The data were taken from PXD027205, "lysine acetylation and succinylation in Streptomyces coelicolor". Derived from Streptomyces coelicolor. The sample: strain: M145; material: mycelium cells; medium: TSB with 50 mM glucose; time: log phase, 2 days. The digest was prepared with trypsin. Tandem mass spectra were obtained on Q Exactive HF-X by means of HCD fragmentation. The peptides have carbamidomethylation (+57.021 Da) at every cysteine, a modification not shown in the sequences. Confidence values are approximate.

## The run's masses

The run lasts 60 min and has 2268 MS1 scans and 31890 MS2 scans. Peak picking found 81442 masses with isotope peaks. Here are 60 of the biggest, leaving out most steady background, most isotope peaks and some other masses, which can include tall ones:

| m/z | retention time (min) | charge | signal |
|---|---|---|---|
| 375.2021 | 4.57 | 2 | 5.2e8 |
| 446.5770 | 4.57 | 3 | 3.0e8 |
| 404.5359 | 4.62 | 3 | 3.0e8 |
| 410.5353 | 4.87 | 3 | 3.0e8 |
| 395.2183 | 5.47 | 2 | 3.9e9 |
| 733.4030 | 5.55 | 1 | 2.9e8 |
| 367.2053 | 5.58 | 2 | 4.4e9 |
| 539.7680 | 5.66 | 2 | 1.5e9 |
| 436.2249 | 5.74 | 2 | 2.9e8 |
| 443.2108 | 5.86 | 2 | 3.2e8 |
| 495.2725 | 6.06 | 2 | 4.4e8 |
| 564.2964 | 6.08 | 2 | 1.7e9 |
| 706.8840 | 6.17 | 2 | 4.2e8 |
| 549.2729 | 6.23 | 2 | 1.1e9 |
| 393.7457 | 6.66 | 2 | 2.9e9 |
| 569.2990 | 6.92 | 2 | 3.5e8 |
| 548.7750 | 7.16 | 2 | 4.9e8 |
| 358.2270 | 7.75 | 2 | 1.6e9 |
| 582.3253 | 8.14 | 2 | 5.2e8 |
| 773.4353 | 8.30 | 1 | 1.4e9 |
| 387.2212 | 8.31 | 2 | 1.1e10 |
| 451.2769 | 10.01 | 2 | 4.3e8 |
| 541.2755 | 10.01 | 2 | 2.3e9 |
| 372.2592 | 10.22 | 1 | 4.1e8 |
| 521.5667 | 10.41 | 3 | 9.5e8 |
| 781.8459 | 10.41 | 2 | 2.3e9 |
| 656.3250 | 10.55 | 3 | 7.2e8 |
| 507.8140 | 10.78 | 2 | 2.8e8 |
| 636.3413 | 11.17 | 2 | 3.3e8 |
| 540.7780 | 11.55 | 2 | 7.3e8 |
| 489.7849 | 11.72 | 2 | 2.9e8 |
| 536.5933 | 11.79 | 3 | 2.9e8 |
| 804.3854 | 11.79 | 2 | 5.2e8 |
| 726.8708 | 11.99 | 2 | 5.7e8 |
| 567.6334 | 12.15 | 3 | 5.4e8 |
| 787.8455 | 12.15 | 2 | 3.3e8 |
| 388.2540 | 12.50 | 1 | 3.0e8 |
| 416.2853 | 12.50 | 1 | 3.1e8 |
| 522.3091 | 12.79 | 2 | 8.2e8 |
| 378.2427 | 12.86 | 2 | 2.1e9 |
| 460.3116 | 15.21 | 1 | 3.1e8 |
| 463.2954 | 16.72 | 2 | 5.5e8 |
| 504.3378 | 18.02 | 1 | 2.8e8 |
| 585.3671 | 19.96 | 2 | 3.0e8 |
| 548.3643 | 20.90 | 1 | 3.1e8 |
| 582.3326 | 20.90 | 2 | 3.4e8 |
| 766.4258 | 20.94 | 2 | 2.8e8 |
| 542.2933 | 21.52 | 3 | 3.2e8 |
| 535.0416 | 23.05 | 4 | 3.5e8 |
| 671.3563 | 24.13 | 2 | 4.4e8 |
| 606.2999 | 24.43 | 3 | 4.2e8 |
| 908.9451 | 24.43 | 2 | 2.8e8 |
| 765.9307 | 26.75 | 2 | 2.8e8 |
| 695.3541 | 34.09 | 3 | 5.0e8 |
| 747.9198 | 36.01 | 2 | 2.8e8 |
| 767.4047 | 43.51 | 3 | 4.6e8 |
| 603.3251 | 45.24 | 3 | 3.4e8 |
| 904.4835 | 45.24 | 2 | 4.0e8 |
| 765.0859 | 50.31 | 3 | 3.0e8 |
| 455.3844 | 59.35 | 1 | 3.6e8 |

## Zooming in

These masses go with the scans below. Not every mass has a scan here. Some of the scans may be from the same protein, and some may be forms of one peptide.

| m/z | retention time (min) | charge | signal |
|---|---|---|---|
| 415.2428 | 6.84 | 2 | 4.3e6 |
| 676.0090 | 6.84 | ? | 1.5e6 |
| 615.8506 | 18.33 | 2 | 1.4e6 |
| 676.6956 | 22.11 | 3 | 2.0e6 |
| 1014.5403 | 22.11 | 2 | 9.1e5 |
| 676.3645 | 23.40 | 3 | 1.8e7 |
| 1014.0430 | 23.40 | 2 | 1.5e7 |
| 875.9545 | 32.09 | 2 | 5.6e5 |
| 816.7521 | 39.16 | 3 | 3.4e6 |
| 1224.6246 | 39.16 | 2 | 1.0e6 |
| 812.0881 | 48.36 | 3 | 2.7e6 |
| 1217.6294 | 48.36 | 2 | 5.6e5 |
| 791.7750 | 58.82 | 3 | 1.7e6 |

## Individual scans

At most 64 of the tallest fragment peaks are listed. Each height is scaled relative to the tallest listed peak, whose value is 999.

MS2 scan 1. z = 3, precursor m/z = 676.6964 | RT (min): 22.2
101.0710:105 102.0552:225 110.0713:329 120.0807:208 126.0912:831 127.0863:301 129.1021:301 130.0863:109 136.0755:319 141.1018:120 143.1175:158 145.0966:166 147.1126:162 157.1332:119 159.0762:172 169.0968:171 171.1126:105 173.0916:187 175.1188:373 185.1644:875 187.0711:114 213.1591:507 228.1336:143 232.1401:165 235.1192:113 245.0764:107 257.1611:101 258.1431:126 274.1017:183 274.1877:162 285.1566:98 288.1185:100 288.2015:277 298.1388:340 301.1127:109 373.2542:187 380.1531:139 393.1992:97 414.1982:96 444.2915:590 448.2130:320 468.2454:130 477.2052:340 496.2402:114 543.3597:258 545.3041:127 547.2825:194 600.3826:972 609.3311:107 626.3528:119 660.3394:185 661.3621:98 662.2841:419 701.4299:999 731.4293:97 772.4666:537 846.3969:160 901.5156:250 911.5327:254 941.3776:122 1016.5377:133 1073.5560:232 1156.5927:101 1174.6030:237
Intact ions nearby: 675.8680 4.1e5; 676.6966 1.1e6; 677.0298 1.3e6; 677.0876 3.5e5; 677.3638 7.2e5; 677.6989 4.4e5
Top candidate: VLEGNLGK(ac)TGDEATGVAVVR selected as M+1 (prob. 99%)
From: Chaperonin GroEL 1 (groEL1, P40171)
Fragment matches:
y1 175.12
y2 274.19
y3 373.25
y4 444.29
y5 543.36
y6 600.38
y7 701.43
y8 772.47
y9 901.52
y10 1016.54
y11 1073.56
y12 1174.60
b2 213.16
b6 626.35
y2-NH3 257.16
y12-H2O 1156.59
b5-NH3 496.24
b6-NH3 609.33
a2 185.16
int(AT-CO) 145.10
int(TG) 159.08
int(LG) 171.11
int(AT) 173.09
int(EG) 187.07
int(NL) 228.13
int(DE) 245.08
int(TGV) 258.14
int(TGD) 274.10
int(GNL) 285.16
int(EGN) 301.11
int(LEGN) 414.20
E immonium 102.06
K(ac)-NH3 immonium 126.09
K(ac) immonium 143.12

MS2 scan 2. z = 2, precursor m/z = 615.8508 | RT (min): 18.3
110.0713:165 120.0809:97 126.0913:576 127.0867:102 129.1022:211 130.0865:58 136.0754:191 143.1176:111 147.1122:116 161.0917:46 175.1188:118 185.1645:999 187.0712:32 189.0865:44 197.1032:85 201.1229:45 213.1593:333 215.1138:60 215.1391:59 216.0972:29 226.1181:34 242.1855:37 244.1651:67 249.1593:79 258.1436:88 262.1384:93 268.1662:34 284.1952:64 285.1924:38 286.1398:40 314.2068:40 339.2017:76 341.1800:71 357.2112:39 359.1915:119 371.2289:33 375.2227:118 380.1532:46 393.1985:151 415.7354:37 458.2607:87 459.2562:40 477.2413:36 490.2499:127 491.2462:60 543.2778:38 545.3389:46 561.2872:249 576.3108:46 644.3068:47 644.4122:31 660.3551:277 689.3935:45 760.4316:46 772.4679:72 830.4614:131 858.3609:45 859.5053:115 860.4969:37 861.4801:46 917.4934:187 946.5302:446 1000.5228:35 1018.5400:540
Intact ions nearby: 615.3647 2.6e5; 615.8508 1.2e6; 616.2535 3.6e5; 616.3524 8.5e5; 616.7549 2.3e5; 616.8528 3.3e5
Top candidate: VITSK(ac)VADLDK (prob. 99%)
From: Chaperonin GroEL 1 (groEL1, P40171)
Fragment matches:
y1 147.11
y2 262.14
y3 375.22
y4 490.25
y5 561.29
y6 660.36
y7 830.46
y7 2+ 415.74
y8 917.49
y9 1018.54
b2 213.16
b3 314.21
b7 2+ 371.23
y1-H2O 129.10
y1-NH3 130.09
y3-H2O 357.21
y5-H2O 543.28
y9-H2O 1000.52
a2 185.16
int(TS-CO) 161.09
int(AD) 187.07
int(TS) 189.09
int(IT) 215.14
int(SK(ac)) 258.14
int(VAD) 286.14
int(TSK(ac)-H2O) 341.18
int(TSK(ac)) 359.19
int(TSK(ac)V) 458.26
K(ac)-NH3 immonium 126.09
K(ac) immonium 143.12

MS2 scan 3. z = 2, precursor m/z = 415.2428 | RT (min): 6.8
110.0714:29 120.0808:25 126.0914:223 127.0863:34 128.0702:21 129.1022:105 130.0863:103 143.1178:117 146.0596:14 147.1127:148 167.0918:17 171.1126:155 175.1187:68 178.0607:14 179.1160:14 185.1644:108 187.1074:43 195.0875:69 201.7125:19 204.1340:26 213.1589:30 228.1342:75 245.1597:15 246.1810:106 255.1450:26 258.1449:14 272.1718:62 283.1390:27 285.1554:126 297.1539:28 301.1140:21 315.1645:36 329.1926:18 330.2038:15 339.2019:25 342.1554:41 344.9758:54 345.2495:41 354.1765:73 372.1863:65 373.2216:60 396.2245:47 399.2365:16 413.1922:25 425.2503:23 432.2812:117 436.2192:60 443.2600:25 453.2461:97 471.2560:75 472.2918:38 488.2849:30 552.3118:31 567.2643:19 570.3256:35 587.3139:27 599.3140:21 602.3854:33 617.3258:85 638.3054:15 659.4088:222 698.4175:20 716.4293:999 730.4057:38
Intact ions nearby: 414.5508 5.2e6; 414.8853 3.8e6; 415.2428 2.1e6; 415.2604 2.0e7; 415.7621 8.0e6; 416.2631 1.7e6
Top candidate: VLEGNLGK (prob. 98%)
From: Chaperonin GroEL 1 (groEL1, P40171)
Fragment matches:
y1 147.11
y2 204.13
y5 488.28
y6 617.33
y7 730.41
b2 213.16
y1-H2O 129.10
y1-NH3 130.09
y2-NH3 187.11
y5-NH3 471.26
y6-H2O 599.31
a2 185.16

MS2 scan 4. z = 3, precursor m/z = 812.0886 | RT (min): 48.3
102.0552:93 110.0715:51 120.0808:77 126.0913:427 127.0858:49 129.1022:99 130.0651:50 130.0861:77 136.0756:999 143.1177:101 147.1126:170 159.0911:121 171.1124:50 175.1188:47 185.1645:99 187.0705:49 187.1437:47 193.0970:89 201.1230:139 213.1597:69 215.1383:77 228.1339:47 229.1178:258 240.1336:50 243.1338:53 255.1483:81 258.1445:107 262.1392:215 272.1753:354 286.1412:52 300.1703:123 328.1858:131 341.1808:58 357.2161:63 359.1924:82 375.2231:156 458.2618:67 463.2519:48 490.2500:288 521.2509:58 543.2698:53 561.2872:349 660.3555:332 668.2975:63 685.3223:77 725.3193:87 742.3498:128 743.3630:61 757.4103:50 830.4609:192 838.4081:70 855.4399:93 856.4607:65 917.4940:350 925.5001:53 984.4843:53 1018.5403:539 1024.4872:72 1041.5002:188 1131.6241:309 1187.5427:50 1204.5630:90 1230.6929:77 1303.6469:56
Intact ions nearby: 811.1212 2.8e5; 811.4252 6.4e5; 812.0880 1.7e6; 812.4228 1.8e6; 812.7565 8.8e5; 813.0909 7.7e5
Against scan 2, this peptide measures about 1203.56 Da heavier. The peaks in common include that scan's y2, y3, y4, y5, y6, y7, y8 and y9.
Top candidate: WIAENAGLEGYVITSK(ac)VADLDK (prob. 99%)
From: Chaperonin GroEL 1 (groEL1, P40171)
Fragment matches:
y1 147.11
y2 262.14
y3 375.22
y4 490.25
y5 561.29
y6 660.36
y7 830.46
y8 917.49
y9 1018.54
y10 1131.62
y11 1230.69
b2 300.17
b7 742.35
b8 855.44
b9 984.48
b10 1041.50
b11 1204.56
y1-H2O 129.10
y1-NH3 130.09
y3-H2O 357.22
b6-NH3 668.30
b7-NH3 725.32
b8-NH3 838.41
b11-NH3 1187.54
a2 272.18
int(GL) 171.11
int(VI-CO) 185.16
int(EG) 187.07
int(IT-CO) 187.14
int(DL-CO) 201.12
int(VI) 213.16
int(IT) 215.14
int(DL) 229.12
int(SK(ac)-H2O) 240.13
int(LE) 243.13
int(SK(ac)) 258.14
int(VAD) 286.14
int(TSK(ac)-H2O) 341.18
int(TSK(ac)) 359.19
int(TSK(ac)V) 458.26
E immonium 102.06
K(ac)-NH3 immonium 126.09
Y immonium 136.08
K(ac) immonium 143.12
W immonium 159.09

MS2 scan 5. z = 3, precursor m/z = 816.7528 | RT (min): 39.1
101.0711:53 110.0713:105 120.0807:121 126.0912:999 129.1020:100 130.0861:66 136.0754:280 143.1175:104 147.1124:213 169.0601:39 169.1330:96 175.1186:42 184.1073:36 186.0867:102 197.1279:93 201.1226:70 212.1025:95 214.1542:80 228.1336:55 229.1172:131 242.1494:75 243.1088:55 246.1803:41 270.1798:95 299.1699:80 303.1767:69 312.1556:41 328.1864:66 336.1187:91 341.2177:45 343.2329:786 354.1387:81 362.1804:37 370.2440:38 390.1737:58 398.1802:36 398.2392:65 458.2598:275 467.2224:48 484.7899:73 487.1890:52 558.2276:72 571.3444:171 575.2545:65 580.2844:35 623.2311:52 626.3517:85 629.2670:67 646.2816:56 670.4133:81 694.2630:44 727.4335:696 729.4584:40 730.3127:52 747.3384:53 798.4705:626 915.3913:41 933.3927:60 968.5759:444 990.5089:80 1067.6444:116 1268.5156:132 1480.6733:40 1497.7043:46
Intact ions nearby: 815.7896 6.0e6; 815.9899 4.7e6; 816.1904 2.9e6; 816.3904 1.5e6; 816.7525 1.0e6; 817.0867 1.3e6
Top candidate: GQGFNAATGEYGDLVK(ac)AGVIDPVK (prob. 99%)
From: Chaperonin GroEL 1 (groEL1, P40171)
Fragment matches:
y1 147.11
y2 246.18
y3 343.23
y4 458.26
y5 571.34
y6 670.41
y7 727.43
y8 798.47
y9 968.58
y9 2+ 484.79
y10 1067.64
b2 186.09
b3 243.11
b4 390.17
b6 575.25
b8 747.34
b13 1268.52
b15 1480.67
y1-H2O 129.10
y1-NH3 130.09
b2-NH3 169.06
b5-NH3 487.19
b6-NH3 558.23
b7-NH3 629.27
b8-NH3 730.31
b10-H2O 915.39
a4 362.18
int(PV-CO) 169.13
int(PV) 197.13
int(DL-CO) 201.12
int(K(ac)A-CO) 214.15
int(AGV) 228.13
int(DL) 229.12
int(K(ac)A) 242.15
int(VK(ac)) 270.18
int(K(ac)AG) 299.17
int(DPV) 312.16
int(DLV) 328.19
int(YGD) 336.12
int(VK(ac)A) 341.22
int(VK(ac)AG) 398.24
Q immonium 101.07
F immonium 120.08
K(ac)-NH3 immonium 126.09
Y immonium 136.08
K(ac) immonium 143.12

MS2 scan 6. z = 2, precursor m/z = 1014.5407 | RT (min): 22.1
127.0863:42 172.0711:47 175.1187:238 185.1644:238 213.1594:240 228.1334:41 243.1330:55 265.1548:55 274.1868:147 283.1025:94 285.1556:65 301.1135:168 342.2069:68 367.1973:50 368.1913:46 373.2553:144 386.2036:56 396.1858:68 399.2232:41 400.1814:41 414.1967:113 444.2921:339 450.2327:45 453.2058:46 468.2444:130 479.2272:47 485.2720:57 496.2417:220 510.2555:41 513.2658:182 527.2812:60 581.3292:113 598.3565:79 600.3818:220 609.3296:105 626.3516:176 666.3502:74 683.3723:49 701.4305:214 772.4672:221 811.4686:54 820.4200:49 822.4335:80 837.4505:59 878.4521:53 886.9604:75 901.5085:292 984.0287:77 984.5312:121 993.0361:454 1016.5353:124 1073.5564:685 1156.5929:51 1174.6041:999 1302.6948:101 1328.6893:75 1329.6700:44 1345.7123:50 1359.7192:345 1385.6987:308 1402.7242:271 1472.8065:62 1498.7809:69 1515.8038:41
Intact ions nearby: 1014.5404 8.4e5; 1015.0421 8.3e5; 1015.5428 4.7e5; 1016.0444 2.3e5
Against scan 3, the neutral mass is about 1198.60 Da heavier. Recurring here: that scan's b2. Moved by the same mass: scan 3's y1 to 1345.71 (y13 here), y2 to 1402.72 (y14 here).
Top candidate: VLEGNLGK(carb)TGDEATGVAVVR (prob. 90%)
From: Chaperonin GroEL 1 (groEL1, P40171)
Fragment matches:
y1 175.12
y2 274.19
y3 373.26
y4 444.29
y6 600.38
y7 701.43
y8 772.47
y9 901.51
y10 1016.54
y11 1073.56
y12 1174.60
y13 1345.71
y14 1402.72
y15 1515.80
b2 213.16
b4 399.22
b5 513.27
b6 626.35
b7 683.37
y12-H2O 1156.59
y13-NH3 1328.69
y14-NH3 1385.70
y15-NH3 1498.78
b5-NH3 496.24
b6-NH3 609.33
b7-NH3 666.35
b8-NH3 837.45
a2 185.16
a5 485.27
a6 598.36
int(GN) 172.07
int(NL) 228.13
int(LE) 243.13
int(EGN-H2O) 283.10
int(GNL) 285.16
int(EGN) 301.11
int(LEGN) 414.20

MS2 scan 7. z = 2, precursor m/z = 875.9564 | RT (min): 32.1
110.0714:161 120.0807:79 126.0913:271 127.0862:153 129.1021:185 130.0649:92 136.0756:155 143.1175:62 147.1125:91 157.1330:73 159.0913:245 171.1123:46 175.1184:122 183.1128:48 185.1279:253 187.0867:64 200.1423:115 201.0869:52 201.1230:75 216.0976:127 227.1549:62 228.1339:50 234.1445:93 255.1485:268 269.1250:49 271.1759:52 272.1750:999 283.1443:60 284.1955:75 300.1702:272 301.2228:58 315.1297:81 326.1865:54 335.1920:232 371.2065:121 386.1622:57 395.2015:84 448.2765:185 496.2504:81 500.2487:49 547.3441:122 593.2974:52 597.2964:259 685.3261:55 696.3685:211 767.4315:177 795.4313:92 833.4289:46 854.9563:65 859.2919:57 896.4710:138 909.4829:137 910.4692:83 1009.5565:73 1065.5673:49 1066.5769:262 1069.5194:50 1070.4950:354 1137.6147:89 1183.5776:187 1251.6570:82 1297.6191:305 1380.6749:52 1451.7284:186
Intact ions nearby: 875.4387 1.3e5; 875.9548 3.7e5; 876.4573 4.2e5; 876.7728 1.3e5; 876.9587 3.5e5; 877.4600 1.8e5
Relative to scan 4, the neutral mass is about 683.35 Da lighter. Shared peaks include that scan's b2 and y1. Shifted by that mass: scan 4's y8 to 234.14 (y2 here), y9 to 335.19 (y3 here), y10 to 448.28 (y4 here), y11 to 547.34 (y5 here).
Top candidate: WIAENAGLEGYVITSK (prob. 99%)
From: Chaperonin GroEL 1 (groEL1, P40171)
Fragment matches:
y1 147.11
y2 234.14
y3 335.19
y4 448.28
y5 547.34
y7 767.43
y8 896.47
y9 1009.56
y10 1066.58
y11 1137.61
y12 1251.66
y14 1451.73
b2 300.17
b3 371.21
b4 500.25
b6 685.33
y1-H2O 129.10
a2 272.18
int(GL-CO) 143.12
int(IA-CO) 157.13
int(GL) 171.11
int(IA) 185.13
int(AE) 201.09
int(AEN) 315.13
Y immonium 136.08
W immonium 159.09

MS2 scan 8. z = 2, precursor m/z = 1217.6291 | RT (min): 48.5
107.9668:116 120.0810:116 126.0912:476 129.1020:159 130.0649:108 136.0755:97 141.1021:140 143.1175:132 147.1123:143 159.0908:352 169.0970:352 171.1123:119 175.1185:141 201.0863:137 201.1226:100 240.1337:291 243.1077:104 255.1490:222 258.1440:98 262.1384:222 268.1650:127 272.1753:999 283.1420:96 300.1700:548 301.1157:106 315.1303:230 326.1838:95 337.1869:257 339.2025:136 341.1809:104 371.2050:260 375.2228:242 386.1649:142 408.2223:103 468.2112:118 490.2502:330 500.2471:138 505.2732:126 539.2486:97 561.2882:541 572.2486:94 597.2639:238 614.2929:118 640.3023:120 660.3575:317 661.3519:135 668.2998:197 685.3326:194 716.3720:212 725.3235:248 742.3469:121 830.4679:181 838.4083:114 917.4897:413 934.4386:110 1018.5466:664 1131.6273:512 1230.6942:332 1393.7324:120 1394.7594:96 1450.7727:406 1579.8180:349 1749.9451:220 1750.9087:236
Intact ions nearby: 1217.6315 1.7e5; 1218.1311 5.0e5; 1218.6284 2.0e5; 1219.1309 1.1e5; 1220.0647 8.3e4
The same neutral mass as scan 4, in a different charge state and at about the same time. Recurring here: that scan's y4, y5, y6, y7, y8, y9, y10 and y11.
Top candidate: WIAENAGLEGYVITSK(ac)VADLDK (prob. 99%)
From: Chaperonin GroEL 1 (groEL1, P40171)
Fragment matches:
y1 147.11
y2 262.14
y3 375.22
y4 490.25
y5 561.29
y6 660.36
y7 830.47
y8 917.49
y9 1018.55
y10 1131.63
y11 1230.69
y12 1393.73
y13 1450.77
y14 1579.82
y16 1749.95
b2 300.17
b3 371.21
b4 500.25
b5 614.29
b6 685.33
b7 742.35
y1-H2O 129.10
b5-NH3 597.26
b6-NH3 668.30
b7-NH3 725.32
b8-NH3 838.41
a2 272.18
int(GL) 171.11
int(AE) 201.09
int(SK(ac)-H2O) 240.13
int(NAG) 243.11
int(SK(ac)) 258.14
int(AEN) 315.13
int(AENA) 386.16
K(ac)-NH3 immonium 126.09
Y immonium 136.08
K(ac) immonium 143.12
W immonium 159.09

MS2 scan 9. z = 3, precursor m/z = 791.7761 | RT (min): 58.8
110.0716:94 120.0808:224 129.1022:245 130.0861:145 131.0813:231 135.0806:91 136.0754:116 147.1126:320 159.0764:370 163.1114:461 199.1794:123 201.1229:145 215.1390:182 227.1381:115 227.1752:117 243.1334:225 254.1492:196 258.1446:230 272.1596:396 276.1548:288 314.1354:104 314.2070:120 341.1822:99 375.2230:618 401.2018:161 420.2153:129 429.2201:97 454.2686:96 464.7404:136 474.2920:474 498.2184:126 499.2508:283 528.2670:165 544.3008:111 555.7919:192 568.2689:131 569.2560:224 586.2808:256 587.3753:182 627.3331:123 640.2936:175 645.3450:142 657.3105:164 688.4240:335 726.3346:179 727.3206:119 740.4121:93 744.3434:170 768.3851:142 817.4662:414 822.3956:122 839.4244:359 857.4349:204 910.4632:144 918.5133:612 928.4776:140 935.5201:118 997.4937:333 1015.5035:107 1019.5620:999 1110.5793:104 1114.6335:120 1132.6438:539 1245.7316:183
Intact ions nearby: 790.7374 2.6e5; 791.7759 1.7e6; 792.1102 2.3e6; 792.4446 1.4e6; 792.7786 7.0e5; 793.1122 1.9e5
Top candidate: SALENAASIASLLLTTETLVVEK (prob. 99%)
From: Chaperonin GroEL 1 (groEL1, P40171)
Fragment matches:
y1 147.11
y2 276.15
y3 375.22
y4 474.29
y5 587.38
y6 688.42
y7 817.47
y8 918.51
y9 1019.56
y10 1132.64
y11 1245.73
b2 159.08
b3 272.16
b4 401.20
b6 586.28
b9 857.43
b10 928.48
b11 1015.50
y1-H2O 129.10
y1-NH3 130.09
y2-H2O 258.14
y10-H2O 1114.63
b3-H2O 254.15
b5-NH3 498.22
b6-H2O 568.27
b6-NH3 569.26
b7-NH3 640.29
b8-H2O 726.33
b8-NH3 727.32
b9-H2O 839.42
b10-H2O 910.46
b11-H2O 997.49
b12-H2O 1110.58
a2 131.08
int(LL-CO) 199.18
int(SI) 201.12
int(LT) 215.14
int(LL) 227.18
int(LE) 243.13
int(SLL) 314.21

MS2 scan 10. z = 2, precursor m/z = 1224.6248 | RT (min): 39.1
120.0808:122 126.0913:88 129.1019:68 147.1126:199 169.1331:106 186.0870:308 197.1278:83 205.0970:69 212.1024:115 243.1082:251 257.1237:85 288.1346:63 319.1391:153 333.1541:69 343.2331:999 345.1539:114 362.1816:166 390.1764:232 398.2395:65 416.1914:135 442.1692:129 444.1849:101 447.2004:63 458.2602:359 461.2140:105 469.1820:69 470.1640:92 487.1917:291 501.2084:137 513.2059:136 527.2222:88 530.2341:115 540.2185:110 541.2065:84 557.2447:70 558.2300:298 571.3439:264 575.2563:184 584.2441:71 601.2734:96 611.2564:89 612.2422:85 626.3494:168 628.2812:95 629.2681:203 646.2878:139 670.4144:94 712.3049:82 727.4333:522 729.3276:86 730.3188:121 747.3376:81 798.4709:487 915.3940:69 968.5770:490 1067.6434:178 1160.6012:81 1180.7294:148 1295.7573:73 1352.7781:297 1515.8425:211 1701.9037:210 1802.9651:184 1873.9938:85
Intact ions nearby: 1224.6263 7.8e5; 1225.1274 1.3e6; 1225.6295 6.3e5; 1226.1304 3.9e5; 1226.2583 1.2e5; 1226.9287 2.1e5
The same neutral mass as scan 5, at another charge and at about the same time. The peaks in common include that scan's y3, y4, y5, y6, y7, y8, y9 and y10.
Top candidate: GQGFNAATGEYGDLVK(ac)AGVIDPVK (prob. 99%)
From: Chaperonin GroEL 1 (groEL1, P40171)
Fragment matches:
y1 147.11
y3 343.23
y4 458.26
y5 571.34
y6 670.41
y7 727.43
y8 798.47
y9 968.58
y10 1067.64
y11 1180.73
y12 1295.76
y13 1352.78
y14 1515.84
y16 1701.90
y17 1802.97
y18 1873.99
b2 186.09
b3 243.11
b4 390.18
b6 575.26
b7 646.29
b8 747.34
y1-H2O 129.10
b5-NH3 487.19
b6-H2O 557.24
b6-NH3 558.23
b7-H2O 628.28
b7-NH3 629.27
b8-H2O 729.33
b8-NH3 730.32
b10-H2O 915.39
a4 362.18
int(PV-CO) 169.13
int(PV) 197.13
int(GF) 205.10
int(NAA) 257.12
int(GFN) 319.14
int(QGF) 333.15
int(VK(ac)AG) 398.24
int(QGFN) 447.20
F immonium 120.08
K(ac)-NH3 immonium 126.09

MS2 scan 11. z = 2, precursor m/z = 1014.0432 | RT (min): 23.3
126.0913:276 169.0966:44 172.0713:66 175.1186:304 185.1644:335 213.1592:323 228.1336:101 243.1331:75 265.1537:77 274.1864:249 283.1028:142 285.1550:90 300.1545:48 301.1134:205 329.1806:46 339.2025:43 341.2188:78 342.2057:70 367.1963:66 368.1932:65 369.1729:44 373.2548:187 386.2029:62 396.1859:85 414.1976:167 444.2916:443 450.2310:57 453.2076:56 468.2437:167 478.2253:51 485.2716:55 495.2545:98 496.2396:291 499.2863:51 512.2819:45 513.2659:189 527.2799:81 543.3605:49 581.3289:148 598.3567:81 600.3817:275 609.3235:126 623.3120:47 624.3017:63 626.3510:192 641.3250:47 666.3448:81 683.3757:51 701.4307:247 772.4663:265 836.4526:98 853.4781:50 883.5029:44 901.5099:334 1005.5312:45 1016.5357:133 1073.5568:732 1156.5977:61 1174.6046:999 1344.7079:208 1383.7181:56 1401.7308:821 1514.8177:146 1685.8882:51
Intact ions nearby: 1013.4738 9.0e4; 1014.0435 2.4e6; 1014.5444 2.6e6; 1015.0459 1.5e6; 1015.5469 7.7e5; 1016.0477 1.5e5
Compared with scan 6, this peptide measures about 1.00 Da lighter. Shared peaks include that scan's y4, y6, y7, y8, y9, y10, y11 and y12. Moved by the same mass: that scan's y13 to 1344.71, y14 to 1401.73, y15 to 1514.82.
Top candidate: VLEGNLGK(ac)TGDEATGVAVVR (prob. 99%)
From: Chaperonin GroEL 1 (groEL1, P40171)
Fragment matches:
y1 175.12
y2 274.19
y3 373.25
y4 444.29
y5 543.36
y6 600.38
y7 701.43
y8 772.47
y9 901.51
y10 1016.54
y11 1073.56
y12 1174.60
y13 1344.71
y14 1401.73
y15 1514.82
y17 1685.89
b2 213.16
b3 342.21
b5 513.27
b6 626.35
b7 683.38
b8 853.48
y9-H2O 883.50
y12-H2O 1156.60
y14-H2O 1383.72
b5-H2O 495.25
b5-NH3 496.24
b6-NH3 609.32
b7-NH3 666.34
b8-NH3 836.45
a2 185.16
a5 485.27
a6 598.36
p-NH3 2+ 1005.53
int(GN) 172.07
int(NL) 228.13
int(LE) 243.13
int(EGN-H2O) 283.10
int(GNL) 285.16
int(LEG) 300.15
int(EGN) 301.11
int(GK(ac)T) 329.18
int(LGK(ac)) 341.22
int(GK(ac)TG) 386.20
int(LEGN) 414.20
K(ac)-NH3 immonium 126.09

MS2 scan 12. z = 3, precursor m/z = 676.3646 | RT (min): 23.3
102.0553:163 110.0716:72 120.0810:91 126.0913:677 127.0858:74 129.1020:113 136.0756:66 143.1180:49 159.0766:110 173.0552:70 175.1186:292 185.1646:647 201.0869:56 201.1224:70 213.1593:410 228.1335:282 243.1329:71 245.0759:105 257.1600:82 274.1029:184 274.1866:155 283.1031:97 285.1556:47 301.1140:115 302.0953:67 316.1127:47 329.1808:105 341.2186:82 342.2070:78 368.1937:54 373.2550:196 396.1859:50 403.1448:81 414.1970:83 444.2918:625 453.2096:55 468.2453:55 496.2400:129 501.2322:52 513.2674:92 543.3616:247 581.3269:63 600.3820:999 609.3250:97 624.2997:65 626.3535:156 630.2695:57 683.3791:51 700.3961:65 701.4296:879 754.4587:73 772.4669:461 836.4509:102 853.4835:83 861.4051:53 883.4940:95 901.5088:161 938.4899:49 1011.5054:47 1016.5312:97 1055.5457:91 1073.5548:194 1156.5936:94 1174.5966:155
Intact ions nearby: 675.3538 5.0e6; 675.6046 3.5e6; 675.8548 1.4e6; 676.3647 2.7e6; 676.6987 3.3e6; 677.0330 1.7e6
Same neutral mass as scan 11, at another charge and at about the same time. The peaks in common include that scan's y5, y6, y7, y8, y9, y10, y11 and y12.
Top candidate: VLEGNLGK(ac)TGDEATGVAVVR (prob. 99%)
From: Chaperonin GroEL 1 (groEL1, P40171)
Fragment matches:
y1 175.12
y2 274.19
y3 373.26
y4 444.29
y5 543.36
y6 600.38
y7 701.43
y8 772.47
y9 901.51
y10 1016.53
y11 1073.55
y12 1174.60
b2 213.16
b5 513.27
b6 626.35
b7 683.38
b8 853.48
y2-NH3 257.16
y8-H2O 754.46
y9-H2O 883.49
y11-H2O 1055.55
y12-H2O 1156.59
b5-NH3 496.24
b6-NH3 609.33
b8-NH3 836.45
a2 185.16
int(TG) 159.08
int(GD) 173.06
int(EA) 201.09
int(NL) 228.13
int(LE) 243.13
int(DE) 245.08
int(TGD) 274.10
int(EGN-H2O) 283.10
int(GNL) 285.16
int(EGN) 301.11
int(GDE) 302.10
int(DEA) 316.11
int(GK(ac)T) 329.18
int(LGK(ac)) 341.22
int(TGDE) 403.14
int(LEGN) 414.20
E immonium 102.06
K(ac)-NH3 immonium 126.09
K(ac) immonium 143.12

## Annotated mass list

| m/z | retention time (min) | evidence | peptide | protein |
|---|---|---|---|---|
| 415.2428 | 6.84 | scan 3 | VLEGNLGK | groEL1 |
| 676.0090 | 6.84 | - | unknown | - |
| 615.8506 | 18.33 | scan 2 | VITSK(ac)VADLDK | groEL1 |
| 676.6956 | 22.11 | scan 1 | VLEGNLGK(ac)TGDEATGVAVVR selected as M+1 | groEL1 |
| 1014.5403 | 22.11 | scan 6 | VLEGNLGK(carb)TGDEATGVAVVR | groEL1 |
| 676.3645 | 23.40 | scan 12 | VLEGNLGK(ac)TGDEATGVAVVR | groEL1 |
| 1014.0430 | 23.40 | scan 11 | VLEGNLGK(ac)TGDEATGVAVVR | groEL1 |
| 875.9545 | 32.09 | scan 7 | WIAENAGLEGYVITSK | groEL1 |
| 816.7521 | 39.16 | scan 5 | GQGFNAATGEYGDLVK(ac)AGVIDPVK | groEL1 |
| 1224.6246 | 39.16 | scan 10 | GQGFNAATGEYGDLVK(ac)AGVIDPVK | groEL1 |
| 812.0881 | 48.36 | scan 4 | WIAENAGLEGYVITSK(ac)VADLDK | groEL1 |
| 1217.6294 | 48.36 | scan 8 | WIAENAGLEGYVITSK(ac)VADLDK | groEL1 |
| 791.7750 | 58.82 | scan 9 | SALENAASIASLLLTTETLVVEK | groEL1 |

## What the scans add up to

- Scans 1, 2, 3, 4, 5, 6, 7, 8, 9, 10, 11 and 12: 7 peptides of Chaperonin GroEL 1 (groEL1, P40171). These scans cover residues 425-444, 453-498 and 502-524 of its 541 residues.